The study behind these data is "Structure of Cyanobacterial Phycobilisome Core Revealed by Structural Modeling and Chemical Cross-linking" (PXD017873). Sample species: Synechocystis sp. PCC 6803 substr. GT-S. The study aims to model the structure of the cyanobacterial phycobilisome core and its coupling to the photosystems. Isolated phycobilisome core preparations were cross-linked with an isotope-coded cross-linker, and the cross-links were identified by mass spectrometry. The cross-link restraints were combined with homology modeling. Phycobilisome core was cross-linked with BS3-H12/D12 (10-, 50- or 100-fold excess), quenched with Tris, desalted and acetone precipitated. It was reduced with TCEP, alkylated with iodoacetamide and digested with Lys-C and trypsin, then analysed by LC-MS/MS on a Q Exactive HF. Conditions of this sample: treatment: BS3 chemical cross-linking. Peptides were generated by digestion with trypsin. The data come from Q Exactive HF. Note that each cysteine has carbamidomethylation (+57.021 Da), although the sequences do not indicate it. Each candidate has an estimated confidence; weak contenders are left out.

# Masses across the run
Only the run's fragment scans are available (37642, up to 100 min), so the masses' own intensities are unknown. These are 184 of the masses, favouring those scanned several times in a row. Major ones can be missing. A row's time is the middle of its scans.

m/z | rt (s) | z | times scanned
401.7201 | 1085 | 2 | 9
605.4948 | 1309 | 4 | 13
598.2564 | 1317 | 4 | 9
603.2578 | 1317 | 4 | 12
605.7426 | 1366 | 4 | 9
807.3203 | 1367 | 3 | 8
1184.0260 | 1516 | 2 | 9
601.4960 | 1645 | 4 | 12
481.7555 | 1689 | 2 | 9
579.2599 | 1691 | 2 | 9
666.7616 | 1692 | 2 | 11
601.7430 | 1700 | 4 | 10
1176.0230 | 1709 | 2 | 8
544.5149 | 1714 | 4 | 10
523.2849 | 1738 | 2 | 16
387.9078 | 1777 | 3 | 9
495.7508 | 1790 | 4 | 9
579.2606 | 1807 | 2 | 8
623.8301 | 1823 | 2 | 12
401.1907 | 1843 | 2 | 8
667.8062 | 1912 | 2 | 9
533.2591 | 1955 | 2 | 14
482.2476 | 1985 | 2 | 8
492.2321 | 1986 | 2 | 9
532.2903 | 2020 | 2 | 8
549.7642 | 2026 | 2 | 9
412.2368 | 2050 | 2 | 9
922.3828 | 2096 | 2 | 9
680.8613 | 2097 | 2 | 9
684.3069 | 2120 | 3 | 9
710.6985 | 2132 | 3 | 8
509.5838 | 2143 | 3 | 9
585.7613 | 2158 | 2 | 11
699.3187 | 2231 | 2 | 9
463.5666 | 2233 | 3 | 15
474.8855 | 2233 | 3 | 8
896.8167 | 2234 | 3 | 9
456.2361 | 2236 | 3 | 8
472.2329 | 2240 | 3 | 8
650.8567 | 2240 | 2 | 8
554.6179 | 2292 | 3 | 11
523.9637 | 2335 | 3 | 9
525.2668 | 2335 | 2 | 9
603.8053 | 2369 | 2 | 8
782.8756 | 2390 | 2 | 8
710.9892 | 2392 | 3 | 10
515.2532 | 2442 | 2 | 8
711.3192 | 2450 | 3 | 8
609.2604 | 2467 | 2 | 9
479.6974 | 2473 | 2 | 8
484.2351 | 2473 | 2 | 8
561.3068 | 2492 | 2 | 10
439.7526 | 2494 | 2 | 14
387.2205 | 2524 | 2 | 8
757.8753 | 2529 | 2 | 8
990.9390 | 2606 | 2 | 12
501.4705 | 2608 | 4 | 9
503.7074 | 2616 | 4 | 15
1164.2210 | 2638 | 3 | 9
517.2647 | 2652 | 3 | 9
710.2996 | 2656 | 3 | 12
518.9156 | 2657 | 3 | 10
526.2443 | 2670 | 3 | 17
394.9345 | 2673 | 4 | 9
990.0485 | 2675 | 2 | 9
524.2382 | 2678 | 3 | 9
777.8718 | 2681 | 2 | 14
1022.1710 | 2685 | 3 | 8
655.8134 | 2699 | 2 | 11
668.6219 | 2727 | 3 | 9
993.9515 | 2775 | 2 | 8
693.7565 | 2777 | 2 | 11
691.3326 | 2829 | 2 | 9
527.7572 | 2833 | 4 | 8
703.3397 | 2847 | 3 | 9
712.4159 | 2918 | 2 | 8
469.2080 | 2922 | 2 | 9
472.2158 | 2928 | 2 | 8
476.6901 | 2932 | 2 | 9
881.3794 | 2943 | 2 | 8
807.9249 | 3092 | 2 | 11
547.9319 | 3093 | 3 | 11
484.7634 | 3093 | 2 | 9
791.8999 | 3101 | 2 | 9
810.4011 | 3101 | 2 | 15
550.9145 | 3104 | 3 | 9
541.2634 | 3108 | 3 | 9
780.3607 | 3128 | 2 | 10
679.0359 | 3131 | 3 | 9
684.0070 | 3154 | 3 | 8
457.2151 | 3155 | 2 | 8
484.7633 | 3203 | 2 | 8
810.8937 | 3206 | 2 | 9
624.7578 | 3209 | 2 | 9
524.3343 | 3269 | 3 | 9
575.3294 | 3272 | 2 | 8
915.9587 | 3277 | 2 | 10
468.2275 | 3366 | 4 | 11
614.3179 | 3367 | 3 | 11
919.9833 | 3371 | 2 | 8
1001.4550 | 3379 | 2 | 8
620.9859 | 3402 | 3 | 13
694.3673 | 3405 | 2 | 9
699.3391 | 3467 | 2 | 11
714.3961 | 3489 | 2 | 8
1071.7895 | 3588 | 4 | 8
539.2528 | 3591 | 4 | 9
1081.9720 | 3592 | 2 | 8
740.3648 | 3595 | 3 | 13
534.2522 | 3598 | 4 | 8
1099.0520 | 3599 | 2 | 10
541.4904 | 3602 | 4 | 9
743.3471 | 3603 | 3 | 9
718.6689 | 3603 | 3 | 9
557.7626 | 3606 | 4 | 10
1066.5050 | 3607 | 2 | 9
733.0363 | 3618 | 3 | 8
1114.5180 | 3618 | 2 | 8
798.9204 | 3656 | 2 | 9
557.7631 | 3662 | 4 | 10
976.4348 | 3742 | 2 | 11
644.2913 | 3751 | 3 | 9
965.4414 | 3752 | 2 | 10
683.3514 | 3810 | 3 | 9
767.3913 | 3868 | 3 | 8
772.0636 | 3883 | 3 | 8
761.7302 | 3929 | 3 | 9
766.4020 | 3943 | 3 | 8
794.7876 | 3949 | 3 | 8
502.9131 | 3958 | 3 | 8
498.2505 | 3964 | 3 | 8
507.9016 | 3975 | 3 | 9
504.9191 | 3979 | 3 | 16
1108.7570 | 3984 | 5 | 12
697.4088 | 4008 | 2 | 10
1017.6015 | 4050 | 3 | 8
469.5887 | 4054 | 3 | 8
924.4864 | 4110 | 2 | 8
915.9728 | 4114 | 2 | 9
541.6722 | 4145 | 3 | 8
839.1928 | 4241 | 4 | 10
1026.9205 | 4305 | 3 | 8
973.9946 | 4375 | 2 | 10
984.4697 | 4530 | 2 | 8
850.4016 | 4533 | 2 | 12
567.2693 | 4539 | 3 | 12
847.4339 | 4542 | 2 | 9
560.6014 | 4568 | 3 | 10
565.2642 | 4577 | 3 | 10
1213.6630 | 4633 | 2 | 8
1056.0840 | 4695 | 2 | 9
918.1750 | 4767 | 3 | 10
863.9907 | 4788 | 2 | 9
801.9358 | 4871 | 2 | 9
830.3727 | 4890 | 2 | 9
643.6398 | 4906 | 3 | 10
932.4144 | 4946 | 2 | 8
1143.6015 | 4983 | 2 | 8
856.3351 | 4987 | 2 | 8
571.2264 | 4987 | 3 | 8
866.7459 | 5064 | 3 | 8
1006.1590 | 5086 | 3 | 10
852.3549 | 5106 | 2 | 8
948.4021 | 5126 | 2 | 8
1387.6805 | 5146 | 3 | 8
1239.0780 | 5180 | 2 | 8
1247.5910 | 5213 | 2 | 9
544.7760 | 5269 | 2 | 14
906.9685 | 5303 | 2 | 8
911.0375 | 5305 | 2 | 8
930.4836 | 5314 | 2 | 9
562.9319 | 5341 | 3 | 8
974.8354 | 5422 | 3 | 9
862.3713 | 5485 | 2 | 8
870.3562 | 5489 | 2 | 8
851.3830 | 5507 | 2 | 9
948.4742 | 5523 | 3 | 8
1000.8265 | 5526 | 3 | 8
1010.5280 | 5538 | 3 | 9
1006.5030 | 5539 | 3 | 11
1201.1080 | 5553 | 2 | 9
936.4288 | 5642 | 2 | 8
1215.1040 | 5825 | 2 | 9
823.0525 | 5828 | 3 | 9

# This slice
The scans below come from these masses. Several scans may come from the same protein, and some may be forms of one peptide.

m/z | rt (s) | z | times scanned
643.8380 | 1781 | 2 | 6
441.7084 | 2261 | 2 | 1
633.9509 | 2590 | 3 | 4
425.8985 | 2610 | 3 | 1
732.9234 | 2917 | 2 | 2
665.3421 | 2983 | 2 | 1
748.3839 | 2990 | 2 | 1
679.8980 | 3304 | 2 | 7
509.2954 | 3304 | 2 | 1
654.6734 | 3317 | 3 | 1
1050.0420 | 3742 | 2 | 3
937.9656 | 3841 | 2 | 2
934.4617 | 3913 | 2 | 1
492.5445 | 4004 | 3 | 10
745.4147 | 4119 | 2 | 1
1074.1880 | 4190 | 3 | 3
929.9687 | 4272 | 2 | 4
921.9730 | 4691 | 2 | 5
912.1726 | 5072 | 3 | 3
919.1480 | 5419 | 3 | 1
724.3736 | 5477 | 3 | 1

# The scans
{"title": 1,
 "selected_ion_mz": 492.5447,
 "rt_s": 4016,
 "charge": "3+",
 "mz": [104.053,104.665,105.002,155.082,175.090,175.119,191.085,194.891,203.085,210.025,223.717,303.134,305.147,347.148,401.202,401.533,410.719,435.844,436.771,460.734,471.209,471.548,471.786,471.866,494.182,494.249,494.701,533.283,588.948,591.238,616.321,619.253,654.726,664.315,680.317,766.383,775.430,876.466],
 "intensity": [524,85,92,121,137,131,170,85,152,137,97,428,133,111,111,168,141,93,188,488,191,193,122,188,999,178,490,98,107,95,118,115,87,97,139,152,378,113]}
Peaks accounted for: no assignments
Candidates, best first: not identified

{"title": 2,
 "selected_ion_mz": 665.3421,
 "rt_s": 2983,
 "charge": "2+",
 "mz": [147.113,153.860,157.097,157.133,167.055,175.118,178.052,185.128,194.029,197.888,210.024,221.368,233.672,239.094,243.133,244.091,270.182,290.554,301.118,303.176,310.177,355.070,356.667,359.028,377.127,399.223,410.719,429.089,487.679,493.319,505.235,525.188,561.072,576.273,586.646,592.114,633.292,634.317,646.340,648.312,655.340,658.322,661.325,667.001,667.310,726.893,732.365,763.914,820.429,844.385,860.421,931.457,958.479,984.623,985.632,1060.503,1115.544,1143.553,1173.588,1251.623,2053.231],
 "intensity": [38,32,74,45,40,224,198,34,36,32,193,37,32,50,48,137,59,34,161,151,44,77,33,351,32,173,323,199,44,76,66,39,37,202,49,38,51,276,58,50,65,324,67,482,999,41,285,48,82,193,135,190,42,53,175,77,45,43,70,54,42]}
Peaks accounted for: {"b1": 157.097, "y1": 175.118, "b2": 270.182, "y2": 303.176, "b3": 399.223, "y4": 505.235, "y5": 576.273, "b6": 655.340, "y6-NH3": 658.322, "y7": 732.365, "y8": 860.421, "y9": 931.457, "y10": 1060.503, "y11": 1173.588}
Candidates, best first:
1. (carb)-IIEAQGVADSQR | very likely
From: Slr1768 protein (slr1768, P73049)

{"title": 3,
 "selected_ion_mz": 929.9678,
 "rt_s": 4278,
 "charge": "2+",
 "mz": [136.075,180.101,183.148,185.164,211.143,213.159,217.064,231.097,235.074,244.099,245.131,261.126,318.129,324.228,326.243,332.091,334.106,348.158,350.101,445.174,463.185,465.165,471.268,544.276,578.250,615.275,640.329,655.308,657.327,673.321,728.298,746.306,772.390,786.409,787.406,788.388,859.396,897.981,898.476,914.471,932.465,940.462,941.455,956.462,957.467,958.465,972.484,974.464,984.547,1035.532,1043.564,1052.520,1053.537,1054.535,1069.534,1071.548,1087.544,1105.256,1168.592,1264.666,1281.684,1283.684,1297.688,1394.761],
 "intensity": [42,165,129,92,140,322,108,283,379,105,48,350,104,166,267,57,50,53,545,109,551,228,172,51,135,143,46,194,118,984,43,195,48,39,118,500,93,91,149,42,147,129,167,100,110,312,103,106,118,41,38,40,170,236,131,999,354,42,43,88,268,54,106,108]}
Peaks accounted for: {"internal-LP-CO": 183.148, "a2": 185.164, "internal-LP": 211.143, "b2": 213.159, "internal-M(ox)S-H2O": 217.064, "y2": 231.097, "internal-M(ox)S": 235.074, "internal-IM": 245.131, "internal-IM(ox)": 261.126, "y3": 318.129, "internal-LPI": 324.228, "b3": 326.243, "internal-M(ox)SD-H2O": 332.091, "internal-IM(ox)S": 348.158, "internal-M(ox)SD": 350.101, "internal-IM(ox)SD": 463.185, "y4": 465.165, "y5": 578.250, "y6-H2O": 673.321, "b8": 787.406, "y7": 788.388, "b10-H2O": 940.462, "b10": 958.465, "b11-H2O": 1053.537, "b11": 1071.548, "b12": 1168.592, "b13-NH3": 1264.666, "b13": 1281.684, "b14": 1394.761}
Candidates, best first:
1. VLIMGSGEGNLPIIM(ox)SDP | near certain
From: Slr1768 protein (slr1768, P73049)

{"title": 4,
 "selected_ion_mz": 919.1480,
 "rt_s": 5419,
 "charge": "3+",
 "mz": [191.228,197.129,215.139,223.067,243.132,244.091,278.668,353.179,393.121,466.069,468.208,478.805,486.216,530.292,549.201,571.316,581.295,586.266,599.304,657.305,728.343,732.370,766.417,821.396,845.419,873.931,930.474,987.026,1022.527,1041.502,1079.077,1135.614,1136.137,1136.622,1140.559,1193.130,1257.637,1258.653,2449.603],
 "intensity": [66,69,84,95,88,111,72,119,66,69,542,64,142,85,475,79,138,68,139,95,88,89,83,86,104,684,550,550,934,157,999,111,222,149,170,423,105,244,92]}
Peaks accounted for: {"a2": 215.139, "b2": 243.132, "internal-QD": 244.091, "b3-H2O": 353.179, "b4-H2O": 468.208, "b4": 486.216, "b5-H2O": 581.295, "b5": 599.304, "y14(2+)": 845.419, "y15(2+)": 873.931, "y16(2+)": 930.474, "y17(2+)": 987.026, "y18(2+)": 1022.527, "y19(2+)": 1079.077, "y20(2+)": 1135.614, "y21(2+)": 1193.130}
Candidates, best first:
1. ELQDIIAILGLDELSEEDRLTVDR | very likely
From: ATP synthase subunit beta (atpD, P26527)

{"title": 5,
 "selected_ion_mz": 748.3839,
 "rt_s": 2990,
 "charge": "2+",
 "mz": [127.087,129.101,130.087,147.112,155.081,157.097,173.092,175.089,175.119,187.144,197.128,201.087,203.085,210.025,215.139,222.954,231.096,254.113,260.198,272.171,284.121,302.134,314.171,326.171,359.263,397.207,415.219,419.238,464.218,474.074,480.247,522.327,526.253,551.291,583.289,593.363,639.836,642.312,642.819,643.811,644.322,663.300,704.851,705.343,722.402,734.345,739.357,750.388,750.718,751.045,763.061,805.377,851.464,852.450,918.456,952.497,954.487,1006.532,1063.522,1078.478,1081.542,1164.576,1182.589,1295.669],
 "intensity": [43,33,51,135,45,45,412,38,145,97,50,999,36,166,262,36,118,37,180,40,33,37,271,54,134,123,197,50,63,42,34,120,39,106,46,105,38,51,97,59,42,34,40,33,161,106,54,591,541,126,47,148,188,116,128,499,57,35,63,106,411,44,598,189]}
Peaks accounted for: {"y1-H2O": 129.101, "y1-NH3": 130.087, "y1": 147.112, "a2": 173.092, "internal-LT-CO": 187.144, "internal-LT-H2O": 197.128, "b2": 201.087, "internal-LT": 215.139, "internal-TE": 231.096, "y2": 260.198, "b3": 314.171, "y3": 359.263, "b4-H2O": 397.207, "b4": 415.219, "y4": 522.327, "b5-H2O": 526.253, "y10-NH3(2+)": 583.289, "y5": 593.363, "y6": 722.402, "y8": 952.497, "y9-H2O": 1063.522, "y9": 1081.542, "y10-H2O": 1164.576, "y10": 1182.589, "y11": 1295.669}
Candidates, best first:
1. AELTETEEAYVLK | very likely
From: 16.6 kDa small heat shock protein, molecular chaperon (hsp17, P72977)

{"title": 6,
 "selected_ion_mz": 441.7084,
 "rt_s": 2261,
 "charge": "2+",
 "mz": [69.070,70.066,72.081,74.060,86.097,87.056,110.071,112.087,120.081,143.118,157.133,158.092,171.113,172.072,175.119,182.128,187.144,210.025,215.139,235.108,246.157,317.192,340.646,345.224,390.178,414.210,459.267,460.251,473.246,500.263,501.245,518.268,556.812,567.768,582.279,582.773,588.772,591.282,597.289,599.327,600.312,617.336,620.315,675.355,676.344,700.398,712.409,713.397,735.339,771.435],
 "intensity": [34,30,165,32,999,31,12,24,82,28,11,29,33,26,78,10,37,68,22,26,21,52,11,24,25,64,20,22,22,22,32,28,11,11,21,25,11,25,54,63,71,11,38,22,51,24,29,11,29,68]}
Peaks accounted for: {"P immonium": 70.066, "N immonium": 87.056, "R-NH3 immonium": 112.087, "F immonium": 120.081, "y1-NH3": 158.092, "y1": 175.119, "a2": 235.108, "y4": 473.246, "y5": 620.315, "y6": 735.339}
Candidates, best first:
1. FDFNSPR | very likely
From: Alanine--tRNA ligase (alaS, P74423)

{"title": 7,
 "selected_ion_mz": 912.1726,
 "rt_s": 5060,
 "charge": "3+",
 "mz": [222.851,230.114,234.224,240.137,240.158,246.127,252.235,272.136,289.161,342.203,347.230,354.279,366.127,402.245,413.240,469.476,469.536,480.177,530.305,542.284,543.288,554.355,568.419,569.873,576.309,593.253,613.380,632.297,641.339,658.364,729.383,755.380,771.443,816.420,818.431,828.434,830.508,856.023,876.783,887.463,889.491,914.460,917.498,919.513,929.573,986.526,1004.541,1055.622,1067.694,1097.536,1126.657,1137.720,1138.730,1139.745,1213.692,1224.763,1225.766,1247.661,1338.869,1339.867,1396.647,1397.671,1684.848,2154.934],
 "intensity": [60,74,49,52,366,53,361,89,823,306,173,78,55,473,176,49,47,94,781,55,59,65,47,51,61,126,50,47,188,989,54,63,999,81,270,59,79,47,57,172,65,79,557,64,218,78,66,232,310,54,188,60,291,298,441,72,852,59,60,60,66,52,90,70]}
Peaks accounted for: no assignments
Candidates, best first: unknown

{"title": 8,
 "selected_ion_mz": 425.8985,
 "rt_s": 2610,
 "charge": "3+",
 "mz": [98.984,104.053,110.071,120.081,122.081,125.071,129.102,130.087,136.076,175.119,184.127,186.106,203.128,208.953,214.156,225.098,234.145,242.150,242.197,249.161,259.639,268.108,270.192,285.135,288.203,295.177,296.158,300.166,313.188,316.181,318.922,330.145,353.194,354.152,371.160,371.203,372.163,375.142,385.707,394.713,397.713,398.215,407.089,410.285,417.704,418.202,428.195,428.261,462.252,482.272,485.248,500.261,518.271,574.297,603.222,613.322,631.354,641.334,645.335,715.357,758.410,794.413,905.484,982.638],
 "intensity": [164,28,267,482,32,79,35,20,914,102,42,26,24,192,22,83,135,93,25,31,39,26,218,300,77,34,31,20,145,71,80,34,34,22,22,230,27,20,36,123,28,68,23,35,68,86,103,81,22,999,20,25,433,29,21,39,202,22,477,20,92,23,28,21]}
Peaks accounted for: {"H immonium": 110.071, "F immonium": 120.081, "y1-H2O": 129.102, "y1-NH3": 130.087, "Y immonium": 136.076, "b3-H2O(2+)": 175.119, "b3(2+)": 184.127, "y3(2+)": 186.106, "internal-HS": 225.098, "y2": 234.145, "a2": 242.197, "y4(2+)": 259.639, "b2": 270.192, "internal-FH": 285.135, "y5(2+)": 316.181, "y3-H2O": 353.194, "internal-FHS-H2O": 354.152, "y3": 371.203, "internal-FHS": 372.163, "y6(2+)": 397.713, "internal-LFH": 398.215, "b4": 482.272, "internal-LFHS": 485.248, "y4-H2O": 500.261, "y4": 518.271, "y5": 631.354, "b5": 645.335, "b6": 758.410, "y6": 794.413, "b7": 905.484}
Candidates, best first:
1. RLPDYLFHSK | near certain
From: NAD(P)H-quinone oxidoreductase subunit O (ndhO, P74771)

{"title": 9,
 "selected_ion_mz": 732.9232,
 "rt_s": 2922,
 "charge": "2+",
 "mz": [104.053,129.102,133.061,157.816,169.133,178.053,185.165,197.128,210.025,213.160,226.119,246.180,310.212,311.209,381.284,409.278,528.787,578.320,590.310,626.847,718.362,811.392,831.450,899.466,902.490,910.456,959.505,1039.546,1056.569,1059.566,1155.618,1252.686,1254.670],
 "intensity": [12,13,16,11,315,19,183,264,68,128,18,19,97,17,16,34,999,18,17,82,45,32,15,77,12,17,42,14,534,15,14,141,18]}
Peaks accounted for: {"y1-H2O": 129.102, "internal-PV-CO": 169.133, "a2": 185.165, "internal-PV": 197.128, "b2": 213.160, "internal-PGA": 226.119, "y2": 246.180, "b3": 310.212, "a4": 381.284, "b4": 409.278, "y10(2+)": 528.787, "y11(2+)": 578.320, "y5": 590.310, "y12(2+)": 626.847, "y6": 718.362, "y7": 831.450, "y8": 902.490, "y9": 959.505, "y10-NH3": 1039.546, "y10": 1056.569, "y11": 1155.618, "y12": 1252.686}
Candidates, best first:
1. VIPVPGAIQNTEVK | near certain
From: 16.6 kDa small heat shock protein, molecular chaperon (hsp17, P72977)

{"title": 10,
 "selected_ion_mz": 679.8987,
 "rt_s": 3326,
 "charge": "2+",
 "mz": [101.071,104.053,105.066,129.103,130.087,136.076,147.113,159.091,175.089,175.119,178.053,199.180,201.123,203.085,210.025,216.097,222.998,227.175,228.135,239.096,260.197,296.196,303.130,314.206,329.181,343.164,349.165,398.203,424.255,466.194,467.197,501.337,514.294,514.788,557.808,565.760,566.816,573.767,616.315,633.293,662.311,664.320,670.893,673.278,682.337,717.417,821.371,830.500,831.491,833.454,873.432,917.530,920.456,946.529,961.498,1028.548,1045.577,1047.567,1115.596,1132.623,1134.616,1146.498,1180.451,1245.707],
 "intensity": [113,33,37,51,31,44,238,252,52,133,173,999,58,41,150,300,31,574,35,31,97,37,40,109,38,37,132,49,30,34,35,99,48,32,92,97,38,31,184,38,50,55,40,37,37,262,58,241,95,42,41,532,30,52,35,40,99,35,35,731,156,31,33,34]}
Peaks accounted for: {"Q immonium": 101.071, "y1-H2O": 129.103, "y1-NH3": 130.087, "y1": 147.113, "a2": 199.180, "internal-LS": 201.123, "internal-SQ": 216.097, "b2": 227.175, "y2": 260.197, "b3-H2O": 296.196, "internal-SQS": 303.130, "b3": 314.206, "internal-LSQ": 329.181, "b4-H2O": 424.255, "y4": 501.337, "y9-H2O(2+)": 514.294, "y9-NH3(2+)": 514.788, "y10-H2O(2+)": 557.808, "y10(2+)": 566.816, "parent-H2O(2+)": 670.893, "y6": 717.417, "y7": 830.500, "y8": 917.530, "y9": 1045.577, "y10-NH3": 1115.596, "y10": 1132.623, "y11": 1245.707}
Candidates, best first:
1. ILSQSLTDQIIK | near certain
From: Slr1768 protein (slr1768, P73049)

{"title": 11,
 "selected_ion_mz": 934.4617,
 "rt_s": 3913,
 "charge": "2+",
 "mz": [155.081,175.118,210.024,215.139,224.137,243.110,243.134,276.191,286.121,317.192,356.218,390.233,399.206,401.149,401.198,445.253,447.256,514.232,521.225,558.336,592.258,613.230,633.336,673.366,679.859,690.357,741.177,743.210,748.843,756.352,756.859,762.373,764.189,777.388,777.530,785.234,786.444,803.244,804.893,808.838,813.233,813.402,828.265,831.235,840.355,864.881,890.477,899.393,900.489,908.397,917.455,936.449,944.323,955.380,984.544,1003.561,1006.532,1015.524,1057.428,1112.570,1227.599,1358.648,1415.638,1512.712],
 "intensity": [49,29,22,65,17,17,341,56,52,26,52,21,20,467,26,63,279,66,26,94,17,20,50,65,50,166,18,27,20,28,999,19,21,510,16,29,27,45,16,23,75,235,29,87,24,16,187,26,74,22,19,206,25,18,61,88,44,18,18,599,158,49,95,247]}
Peaks accounted for: {"internal-PG": 155.081, "y1": 175.118, "a2": 215.139, "b2": 243.134, "internal-PGM": 286.121, "y3": 317.192, "b3": 356.218, "internal-LPGM": 399.206, "internal-PGMD": 401.149, "y4": 445.253, "y5": 558.336, "internal-PGMDPD": 613.230, "y6": 673.366, "b7": 756.352, "y14(2+)": 756.859, "y7": 786.444, "y15-NH3(2+)": 804.893, "y15(2+)": 813.402, "y8": 900.489, "y9": 1015.524, "y10": 1112.570, "y11": 1227.599, "y12": 1358.648, "y14": 1512.712}
Candidates, best first:
1. LELPGMDPDNLDIQAAR | near certain
From: 16.6 kDa small heat shock protein, molecular chaperon (hsp17, P72977)

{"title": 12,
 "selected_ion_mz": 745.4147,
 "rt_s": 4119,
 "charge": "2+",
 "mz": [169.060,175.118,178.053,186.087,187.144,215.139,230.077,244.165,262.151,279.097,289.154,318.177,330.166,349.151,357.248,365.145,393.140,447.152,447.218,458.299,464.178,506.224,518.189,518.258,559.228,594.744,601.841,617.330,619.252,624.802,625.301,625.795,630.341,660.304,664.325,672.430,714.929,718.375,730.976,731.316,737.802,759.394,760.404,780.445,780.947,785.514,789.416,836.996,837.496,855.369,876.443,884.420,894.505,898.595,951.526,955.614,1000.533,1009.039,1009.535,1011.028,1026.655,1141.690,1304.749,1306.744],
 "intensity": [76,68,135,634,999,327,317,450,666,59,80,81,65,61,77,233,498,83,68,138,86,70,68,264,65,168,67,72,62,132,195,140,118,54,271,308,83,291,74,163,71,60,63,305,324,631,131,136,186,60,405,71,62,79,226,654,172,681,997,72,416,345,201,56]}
Peaks accounted for: {"b2-NH3": 169.060, "b2": 186.087, "y2": 244.165, "b3": 349.151, "y3": 357.248, "internal-NYD": 393.140, "b4-NH3": 447.152, "y4": 458.299, "b4": 464.178, "b5-NH3": 518.189, "y6": 672.430, "y7": 785.514, "y8": 898.595, "y9": 955.614, "y10": 1026.655, "y11": 1141.690, "y12": 1304.749}
Candidates, best first:
1. ANYDAGILTLTLPK | near certain
From: 16.6 kDa small heat shock protein, molecular chaperon (hsp17, P72977)

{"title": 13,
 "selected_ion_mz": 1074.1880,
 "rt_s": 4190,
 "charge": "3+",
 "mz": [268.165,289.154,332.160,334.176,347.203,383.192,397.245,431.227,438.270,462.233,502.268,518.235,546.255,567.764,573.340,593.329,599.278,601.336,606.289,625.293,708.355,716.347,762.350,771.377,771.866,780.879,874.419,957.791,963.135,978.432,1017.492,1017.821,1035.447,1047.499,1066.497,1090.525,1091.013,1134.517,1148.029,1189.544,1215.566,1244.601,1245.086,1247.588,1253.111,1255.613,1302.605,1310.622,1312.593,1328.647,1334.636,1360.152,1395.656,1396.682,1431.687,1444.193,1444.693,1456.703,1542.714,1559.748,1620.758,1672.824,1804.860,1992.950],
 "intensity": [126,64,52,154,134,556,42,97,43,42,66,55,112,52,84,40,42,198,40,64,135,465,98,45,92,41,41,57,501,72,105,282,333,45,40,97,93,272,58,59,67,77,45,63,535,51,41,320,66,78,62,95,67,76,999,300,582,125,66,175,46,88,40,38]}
Peaks accounted for: {"internal-PAV": 268.165, "internal-YPA": 332.160, "b3": 334.176, "y3": 347.203, "internal-PAVD": 383.192, "internal-PSIV": 397.245, "b4": 431.227, "y4": 462.233, "b5": 502.268, "y9(2+)": 518.235, "y10(2+)": 567.764, "a6": 573.340, "internal-PAVDPL": 593.329, "b6": 601.336, "y5": 625.293, "b7": 716.347, "y6": 762.350, "y14-H2O(2+)": 771.377, "y14-NH3(2+)": 771.866, "y27(3+)": 963.135, "y8": 978.432, "y28(3+)": 1017.492, "y28(3+) 13C": 1017.821, "y9": 1035.447, "y20(2+)": 1090.525, "y10": 1134.517, "y21(2+)": 1148.029, "y23-NH3(2+)": 1244.601, "y11": 1247.588, "y23(2+)": 1253.111, "y24(2+)": 1310.622, "y12": 1334.636, "y25(2+)": 1360.152, "y26(2+)": 1395.656, "y13": 1431.687, "y27(2+)": 1444.193, "y27(2+) 13C": 1444.693, "y14-NH3": 1542.714, "y14": 1559.748, "y15": 1672.824}
Candidates, best first:
1. GIYPAVDPLDSTSTMLQPSIVGSEHYDTAR | near certain
From: ATP synthase subunit beta (atpD, P26527)

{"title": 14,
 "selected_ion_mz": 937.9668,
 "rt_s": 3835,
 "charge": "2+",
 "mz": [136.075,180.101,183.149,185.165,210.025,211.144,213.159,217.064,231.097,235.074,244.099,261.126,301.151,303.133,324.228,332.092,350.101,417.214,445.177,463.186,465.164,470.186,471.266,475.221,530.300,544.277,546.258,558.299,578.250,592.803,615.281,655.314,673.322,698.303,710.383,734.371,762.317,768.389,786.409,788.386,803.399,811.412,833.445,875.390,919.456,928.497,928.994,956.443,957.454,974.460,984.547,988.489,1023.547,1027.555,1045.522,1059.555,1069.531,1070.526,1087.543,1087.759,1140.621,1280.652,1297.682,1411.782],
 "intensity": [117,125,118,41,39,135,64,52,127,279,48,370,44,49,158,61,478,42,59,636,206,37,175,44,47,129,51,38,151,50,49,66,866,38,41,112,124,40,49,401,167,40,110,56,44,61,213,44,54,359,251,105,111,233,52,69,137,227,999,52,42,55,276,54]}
Compared with scan 3, the neutral mass is about 16.00 Da heavier. Recurring here: scan 3's b2, y2, y4, y5 and y7. Shifted by that mass: that scan's b8 to 803.399, b10 to 974.460, b11 to 1087.543, b13 to 1297.682.
Peaks accounted for: {"internal-LP-CO": 183.149, "a2": 185.165, "internal-LP": 211.144, "b2": 213.159, "internal-M(ox)S-H2O": 217.064, "y2": 231.097, "internal-M(ox)S": 235.074, "internal-IM(ox)": 261.126, "internal-LPI": 324.228, "internal-M(ox)SD-H2O": 332.092, "internal-M(ox)SD": 350.101, "internal-IM(ox)SD": 463.186, "y4": 465.164, "internal-PIIM(ox)": 471.266, "b5": 530.300, "y5": 578.250, "y6-H2O": 673.322, "y7": 788.386, "b8": 803.399, "b10-H2O": 956.443, "b10": 974.460, "b11-CH4SO": 1023.547, "a11": 1059.555, "b11-H2O": 1069.531, "b11-NH3": 1070.526, "b11": 1087.543, "b13-NH3": 1280.652, "b13": 1297.682}
Candidates, best first:
1. VLIM(ox)GSGEGNLPIIM(ox)SDP | very likely
From: Slr1768 protein (slr1768, P73049)

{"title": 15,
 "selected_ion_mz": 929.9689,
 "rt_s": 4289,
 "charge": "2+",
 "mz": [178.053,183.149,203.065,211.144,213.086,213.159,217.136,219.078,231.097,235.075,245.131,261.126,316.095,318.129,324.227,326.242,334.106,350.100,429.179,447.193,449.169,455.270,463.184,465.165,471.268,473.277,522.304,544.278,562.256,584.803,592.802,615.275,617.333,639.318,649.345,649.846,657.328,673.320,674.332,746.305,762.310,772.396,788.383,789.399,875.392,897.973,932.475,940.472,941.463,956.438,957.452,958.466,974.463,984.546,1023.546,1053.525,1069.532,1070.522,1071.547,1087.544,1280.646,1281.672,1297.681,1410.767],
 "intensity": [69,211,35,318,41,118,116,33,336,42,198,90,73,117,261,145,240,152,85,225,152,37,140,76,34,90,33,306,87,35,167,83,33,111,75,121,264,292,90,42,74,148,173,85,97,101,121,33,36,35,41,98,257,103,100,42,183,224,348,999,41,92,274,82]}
The same precursor as scan 3 and at about the same time. A modification may sit on another residue here, which would move the fragments between the two sites. Shared peaks include that scan's b2, b3, y2 and y3.
Peaks accounted for: {"internal-LP-CO": 183.149, "internal-SD": 203.065, "internal-LP": 211.144, "y2-H2O": 213.086, "b2": 213.159, "internal-IM-CO": 217.136, "internal-MS": 219.078, "y2": 231.097, "internal-IM": 245.131, "internal-IM(ox)": 261.126, "internal-MSD-H2O": 316.095, "y3": 318.129, "internal-LPI": 324.227, "b3": 326.242, "internal-MSD": 334.106, "internal-IMSD": 447.193, "y4": 449.169, "b4-H2O": 455.270, "b4": 473.277, "y5": 562.256, "b6": 617.333, "y6-H2O": 657.328, "y7": 772.396, "parent-CH4SO(2+)": 897.973, "b10-H2O": 956.438, "b10": 974.463, "b11-CH4SO": 1023.546, "b11-H2O": 1069.532, "b11-NH3": 1070.522, "b11": 1087.544, "b13-NH3": 1280.646, "b13": 1297.681, "b14": 1410.767}
Candidates, best first:
1. VLIM(ox)GSGEGNLPIIMSDP | near certain
From: Slr1768 protein (slr1768, P73049)

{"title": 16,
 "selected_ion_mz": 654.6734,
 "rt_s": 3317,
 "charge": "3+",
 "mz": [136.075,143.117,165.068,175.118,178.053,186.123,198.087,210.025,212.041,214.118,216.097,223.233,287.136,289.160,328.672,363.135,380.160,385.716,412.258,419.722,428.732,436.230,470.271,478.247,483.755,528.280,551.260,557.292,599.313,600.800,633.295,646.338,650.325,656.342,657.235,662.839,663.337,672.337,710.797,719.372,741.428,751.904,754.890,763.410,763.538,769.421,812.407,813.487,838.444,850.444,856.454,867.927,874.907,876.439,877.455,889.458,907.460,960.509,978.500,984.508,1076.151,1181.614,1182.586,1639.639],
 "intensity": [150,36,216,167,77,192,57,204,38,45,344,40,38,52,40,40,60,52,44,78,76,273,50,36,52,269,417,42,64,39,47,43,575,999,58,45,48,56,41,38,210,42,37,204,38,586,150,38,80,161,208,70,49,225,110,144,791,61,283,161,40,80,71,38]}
Peaks accounted for: {"y1": 175.118, "internal-SQ-H2O": 198.087, "internal-SQ": 216.097, "internal-SQA": 287.136, "y2": 289.160, "b6(2+)": 328.672, "b8-H2O(2+)": 419.722, "b8(2+)": 428.732, "y3": 436.230, "b4": 470.271, "b9-H2O(2+)": 483.755, "b10(2+)": 528.280, "y4": 551.260, "b5": 599.313, "y5-NH3": 633.295, "y5": 650.325, "b6": 656.342, "a7": 741.428, "b15-H2O(2+)": 754.890, "y6": 763.410, "b7": 769.421, "b8-H2O": 838.444, "y7": 850.444, "b8": 856.454, "y8-H2O": 889.458, "y8": 907.460, "y9": 978.500, "b9": 984.508, "b12-NH3": 1182.586}
Candidates, best first:
1. RVVDEGISQAGSLVDFNR | near certain
From: Alanine--tRNA ligase (alaS, P74423)

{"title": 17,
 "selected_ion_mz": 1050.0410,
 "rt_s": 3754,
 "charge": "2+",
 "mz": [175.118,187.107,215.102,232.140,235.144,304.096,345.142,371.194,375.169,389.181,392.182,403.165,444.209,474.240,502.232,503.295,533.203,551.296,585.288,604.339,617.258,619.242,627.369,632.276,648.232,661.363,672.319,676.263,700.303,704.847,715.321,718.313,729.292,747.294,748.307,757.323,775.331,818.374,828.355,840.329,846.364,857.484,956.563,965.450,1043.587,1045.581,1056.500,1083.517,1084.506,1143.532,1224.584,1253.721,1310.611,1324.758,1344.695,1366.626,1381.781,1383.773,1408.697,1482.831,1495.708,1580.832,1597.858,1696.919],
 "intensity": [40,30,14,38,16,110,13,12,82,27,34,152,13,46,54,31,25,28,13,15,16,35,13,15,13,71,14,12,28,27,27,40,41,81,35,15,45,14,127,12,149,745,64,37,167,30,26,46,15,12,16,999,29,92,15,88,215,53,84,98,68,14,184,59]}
Peaks accounted for: {"y1": 175.118, "internal-SV": 187.107, "internal-DV": 215.102, "y2": 232.140, "b3": 304.096, "internal-DTGA": 345.142, "a4": 375.169, "b4": 403.165, "a5": 474.240, "b5": 502.232, "y5": 503.295, "y6": 604.339, "b6": 617.258, "y13(2+)": 627.369, "y7": 661.363, "b7-H2O": 700.303, "b7": 718.313, "b8-H2O": 757.323, "b8": 775.331, "a9": 818.374, "b9-H2O": 828.355, "b9": 846.364, "y9": 857.484, "y10": 956.563, "y11": 1043.587, "b11": 1056.500, "b12": 1143.532, "b13-H2O": 1224.584, "y13": 1253.721, "y14": 1324.758, "y15": 1381.781, "y16": 1482.831, "y17-NH3": 1580.832, "y17": 1597.858, "y18": 1696.919}
Candidates, best first:
1. GMDVVDTGAPISVPVGTGTLGR | near certain
From: ATP synthase subunit beta (atpD, P26527)

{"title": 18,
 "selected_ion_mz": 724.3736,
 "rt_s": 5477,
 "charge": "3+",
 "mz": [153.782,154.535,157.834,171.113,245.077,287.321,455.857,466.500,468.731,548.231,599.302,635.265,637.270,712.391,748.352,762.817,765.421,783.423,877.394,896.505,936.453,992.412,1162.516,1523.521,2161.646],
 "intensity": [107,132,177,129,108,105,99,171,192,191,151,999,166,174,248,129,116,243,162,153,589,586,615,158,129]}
Peaks accounted for: {"internal-LG": 171.113, "internal-DE": 245.077, "y4": 548.231, "b5": 599.302, "y5": 635.265, "b6": 712.391, "y6": 748.352, "b7-H2O": 765.421, "b7": 783.423, "y7": 877.394, "b8": 896.505, "y8": 992.412, "y10": 1162.516}
Candidates, best first:
1. ELQDIIAILGLDELSEEDR | near certain
From: ATP synthase subunit beta (atpD, P26527)

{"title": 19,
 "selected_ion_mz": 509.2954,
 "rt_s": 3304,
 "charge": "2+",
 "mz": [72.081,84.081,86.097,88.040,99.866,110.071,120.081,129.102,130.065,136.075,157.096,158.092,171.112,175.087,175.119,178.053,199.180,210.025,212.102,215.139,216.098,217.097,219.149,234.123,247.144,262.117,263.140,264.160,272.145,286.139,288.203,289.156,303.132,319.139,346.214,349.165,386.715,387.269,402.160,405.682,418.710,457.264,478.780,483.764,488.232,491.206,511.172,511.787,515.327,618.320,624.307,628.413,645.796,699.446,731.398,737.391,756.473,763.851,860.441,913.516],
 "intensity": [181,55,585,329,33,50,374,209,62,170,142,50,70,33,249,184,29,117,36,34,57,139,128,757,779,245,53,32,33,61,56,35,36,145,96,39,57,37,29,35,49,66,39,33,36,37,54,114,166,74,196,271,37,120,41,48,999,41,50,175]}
Peaks accounted for: {"V immonium": 72.081, "L/I immonium": 86.097, "F immonium": 120.081, "y1-NH3": 158.092, "y1": 175.119, "a2": 234.123, "b2": 262.117, "y2": 288.203, "b3": 319.139, "y3": 387.269, "y4": 515.327, "y5": 628.413, "y6": 699.446, "y7": 756.473}
Candidates, best first:
1. NFGALQVLR | near certain
From: ABC transporter (slr1735, P73721)

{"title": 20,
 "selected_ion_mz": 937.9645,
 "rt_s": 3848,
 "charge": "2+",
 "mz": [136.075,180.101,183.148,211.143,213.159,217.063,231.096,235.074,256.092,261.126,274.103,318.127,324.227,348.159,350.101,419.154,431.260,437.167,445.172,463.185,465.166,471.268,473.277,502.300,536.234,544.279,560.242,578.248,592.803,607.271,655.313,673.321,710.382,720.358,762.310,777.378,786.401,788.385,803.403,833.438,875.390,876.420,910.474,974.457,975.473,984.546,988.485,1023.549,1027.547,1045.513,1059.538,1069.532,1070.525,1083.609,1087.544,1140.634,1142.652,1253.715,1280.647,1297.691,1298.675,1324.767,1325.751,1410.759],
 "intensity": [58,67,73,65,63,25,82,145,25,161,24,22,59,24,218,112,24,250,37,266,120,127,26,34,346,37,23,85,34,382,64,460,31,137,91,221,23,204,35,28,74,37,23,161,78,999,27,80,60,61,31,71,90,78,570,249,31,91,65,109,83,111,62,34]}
The same precursor as scan 14 and at about the same time. Shared peaks include scan 14's b8, b10, b11, b13, y2, y4, y5 and y7.
Peaks accounted for: {"b2": 213.159, "y2": 231.096, "internal-SGE-H2O": 256.092, "internal-SGE": 274.103, "y3": 318.127, "internal-LPI": 324.227, "internal-IM(ox)S": 348.159, "internal-M(ox)SD": 350.101, "internal-IM(ox)SD": 463.185, "y4": 465.166, "b4": 473.277, "y5-H2O": 560.242, "y5": 578.248, "y6-H2O": 673.321, "y7": 788.385, "b8": 803.403, "b10": 974.457, "b11-CH4SO": 1023.549, "b11-H2O": 1069.532, "b11-NH3": 1070.525, "b11": 1087.544, "b13-NH3": 1280.647, "b13": 1297.691, "b14": 1410.759}
Candidates, best first:
1. VLIM(ox)GSGEGNLPIIM(ox)SDP | near certain
From: Slr1768 protein (slr1768, P73049)

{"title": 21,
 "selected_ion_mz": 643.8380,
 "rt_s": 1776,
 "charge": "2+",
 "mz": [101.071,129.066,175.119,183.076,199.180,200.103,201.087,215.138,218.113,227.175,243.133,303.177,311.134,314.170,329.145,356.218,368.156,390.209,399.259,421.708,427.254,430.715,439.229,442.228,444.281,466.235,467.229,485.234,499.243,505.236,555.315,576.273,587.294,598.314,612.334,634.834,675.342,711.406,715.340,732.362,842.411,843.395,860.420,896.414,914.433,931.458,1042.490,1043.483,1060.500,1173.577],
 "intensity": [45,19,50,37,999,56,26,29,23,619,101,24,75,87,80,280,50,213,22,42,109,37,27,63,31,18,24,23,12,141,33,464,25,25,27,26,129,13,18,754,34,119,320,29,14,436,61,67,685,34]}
Compared with scan 2, this peptide measures about 43.01 Da lighter. The peaks in common include that scan's y2, y4, y5, y7, y8, y9, y10 and y11. Moved by the same mass: that scan's b2 to 227.175, b3 to 356.218, b6 to 612.334.
Peaks accounted for: {"Q immonium": 101.071, "y1": 175.119, "internal-EA-H2O": 183.076, "a2": 199.180, "internal-AQ": 200.103, "internal-EA": 201.087, "internal-IE-CO": 215.138, "b2": 227.175, "internal-IE": 243.133, "y2": 303.177, "internal-EAQ-H2O": 311.134, "internal-IEA": 314.170, "internal-EAQ": 329.145, "b3": 356.218, "y3": 390.209, "a4": 399.259, "y8-H2O(2+)": 421.708, "b4": 427.254, "y8(2+)": 430.715, "internal-IEAQ": 442.228, "y9(2+)": 466.235, "y4": 505.236, "b5": 555.315, "y5": 576.273, "y11(2+)": 587.294, "b6": 612.334, "parent-H2O(2+)": 634.834, "y6": 675.342, "b7": 711.406, "y7-NH3": 715.340, "y7": 732.362, "y8-H2O": 842.411, "y8-NH3": 843.395, "y8": 860.420, "y9-NH3": 914.433, "y9": 931.458, "y10-H2O": 1042.490, "y10-NH3": 1043.483, "y10": 1060.500, "y11": 1173.577}
Candidates, best first:
1. IIEAQGVADSQR | near certain
From: Slr1768 protein (slr1768, P73049)

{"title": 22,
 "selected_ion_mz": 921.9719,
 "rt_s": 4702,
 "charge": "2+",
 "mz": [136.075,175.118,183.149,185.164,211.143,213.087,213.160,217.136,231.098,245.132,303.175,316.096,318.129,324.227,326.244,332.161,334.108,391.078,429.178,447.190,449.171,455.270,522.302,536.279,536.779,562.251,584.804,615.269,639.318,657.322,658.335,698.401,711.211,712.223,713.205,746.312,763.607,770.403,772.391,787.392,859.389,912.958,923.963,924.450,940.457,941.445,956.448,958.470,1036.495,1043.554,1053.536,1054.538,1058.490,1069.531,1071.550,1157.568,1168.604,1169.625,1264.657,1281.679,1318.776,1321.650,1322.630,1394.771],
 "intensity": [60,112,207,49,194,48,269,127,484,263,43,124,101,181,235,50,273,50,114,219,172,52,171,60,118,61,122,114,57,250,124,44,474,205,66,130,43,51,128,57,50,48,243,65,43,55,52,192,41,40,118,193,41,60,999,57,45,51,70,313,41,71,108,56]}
Compared with scan 3, this peptide measures about 15.99 Da lighter. Shared peaks include that scan's b3, b10, b11, b12, b13, b14, y2 and y3. Moved by the same mass: scan 3's y4 to 449.171, y5 to 562.251, y7 to 772.391.
Peaks accounted for: {"internal-LP-CO": 183.149, "a2": 185.164, "internal-LP": 211.143, "y2-H2O": 213.087, "b2": 213.160, "internal-IM-CO": 217.136, "y2": 231.098, "internal-IM": 245.132, "internal-MSD-H2O": 316.096, "y3": 318.129, "internal-LPI": 324.227, "b3": 326.244, "internal-IMS": 332.161, "internal-MSD": 334.108, "internal-IMSD": 447.190, "y4": 449.171, "internal-PIIM": 455.270, "y5": 562.251, "y6-H2O": 657.322, "y7": 772.391, "parent-H2O(2+)": 912.958, "b10-H2O": 940.457, "b10-NH3": 941.445, "b10": 958.470, "a11": 1043.554, "b11-H2O": 1053.536, "b11": 1071.550, "b12": 1168.604, "b13-NH3": 1264.657, "b13": 1281.679, "b14": 1394.771}
Candidates, best first:
1. VLIMGSGEGNLPIIMSDP | near certain
From: Slr1768 protein (slr1768, P73049)

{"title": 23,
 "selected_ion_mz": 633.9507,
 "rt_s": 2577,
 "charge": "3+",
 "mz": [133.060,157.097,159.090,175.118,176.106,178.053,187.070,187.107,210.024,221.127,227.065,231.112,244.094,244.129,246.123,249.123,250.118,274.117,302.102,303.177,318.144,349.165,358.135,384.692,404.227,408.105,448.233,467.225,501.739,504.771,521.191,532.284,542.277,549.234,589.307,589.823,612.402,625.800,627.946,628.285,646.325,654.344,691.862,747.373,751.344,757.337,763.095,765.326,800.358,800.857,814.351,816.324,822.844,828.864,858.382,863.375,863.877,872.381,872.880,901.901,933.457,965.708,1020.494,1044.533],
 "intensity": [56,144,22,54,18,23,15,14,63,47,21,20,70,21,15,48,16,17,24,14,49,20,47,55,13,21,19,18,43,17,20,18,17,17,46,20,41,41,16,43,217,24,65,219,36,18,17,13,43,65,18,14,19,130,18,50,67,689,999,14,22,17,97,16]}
Peaks accounted for: no assignments
Candidates, best first: none found

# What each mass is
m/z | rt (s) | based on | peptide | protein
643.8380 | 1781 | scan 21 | IIEAQGVADSQR | Slr1768 protein (P73049)
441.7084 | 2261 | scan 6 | FDFNSPR | alaS
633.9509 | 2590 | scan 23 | unknown | -
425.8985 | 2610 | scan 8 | RLPDYLFHSK | ndhO
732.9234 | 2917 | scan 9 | VIPVPGAIQNTEVK | hsp17
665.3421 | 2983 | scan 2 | (carb)-IIEAQGVADSQR | Slr1768 protein (P73049)
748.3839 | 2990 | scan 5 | AELTETEEAYVLK | hsp17
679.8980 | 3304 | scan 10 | ILSQSLTDQIIK | Slr1768 protein (P73049)
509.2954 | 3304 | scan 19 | NFGALQVLR | ABC transporter (P73721)
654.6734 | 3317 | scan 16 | RVVDEGISQAGSLVDFNR | alaS
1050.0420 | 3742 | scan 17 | GMDVVDTGAPISVPVGTGTLGR | atpD
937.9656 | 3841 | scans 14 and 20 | VLIM(ox)GSGEGNLPIIM(ox)SDP | Slr1768 protein (P73049)
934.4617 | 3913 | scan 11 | LELPGMDPDNLDIQAAR | hsp17
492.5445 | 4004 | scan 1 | unknown | -
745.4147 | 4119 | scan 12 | ANYDAGILTLTLPK | hsp17
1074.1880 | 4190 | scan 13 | GIYPAVDPLDSTSTMLQPSIVGSEHYDTAR | atpD
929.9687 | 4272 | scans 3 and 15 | VLIM(ox)GSGEGNLPIIMSDP | Slr1768 protein (P73049)
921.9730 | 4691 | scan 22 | VLIMGSGEGNLPIIMSDP | Slr1768 protein (P73049)
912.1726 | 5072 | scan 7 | unknown | -
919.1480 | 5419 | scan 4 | ELQDIIAILGLDELSEEDRLTVDR | atpD
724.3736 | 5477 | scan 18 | ELQDIIAILGLDELSEEDR | atpD

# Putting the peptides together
- Scans 2, 3, 10, 14, 15, 20, 21 and 22: 3 peptides of Slr1768 protein (slr1768, P73049). These scans cover residues 240-263 and 281-298 of its 298 residues.
- Scans 4, 13, 17 and 18: 4 peptides of ATP synthase subunit beta (atpD, P26527). These scans cover residues 78-99, 350-379 and 390-413 of its 483 residues.
- Scans 5, 9, 11 and 12: 4 peptides of 16.6 kDa small heat shock protein, molecular chaperon (hsp17, P72977). These scans cover residues 43-72 and 105-132 of its 146 residues.
- Scans 6 and 16: 2 peptides of Alanine--tRNA ligase (alaS, P74423). These scans cover residues 574-591 and 594-600 of its 877 residues.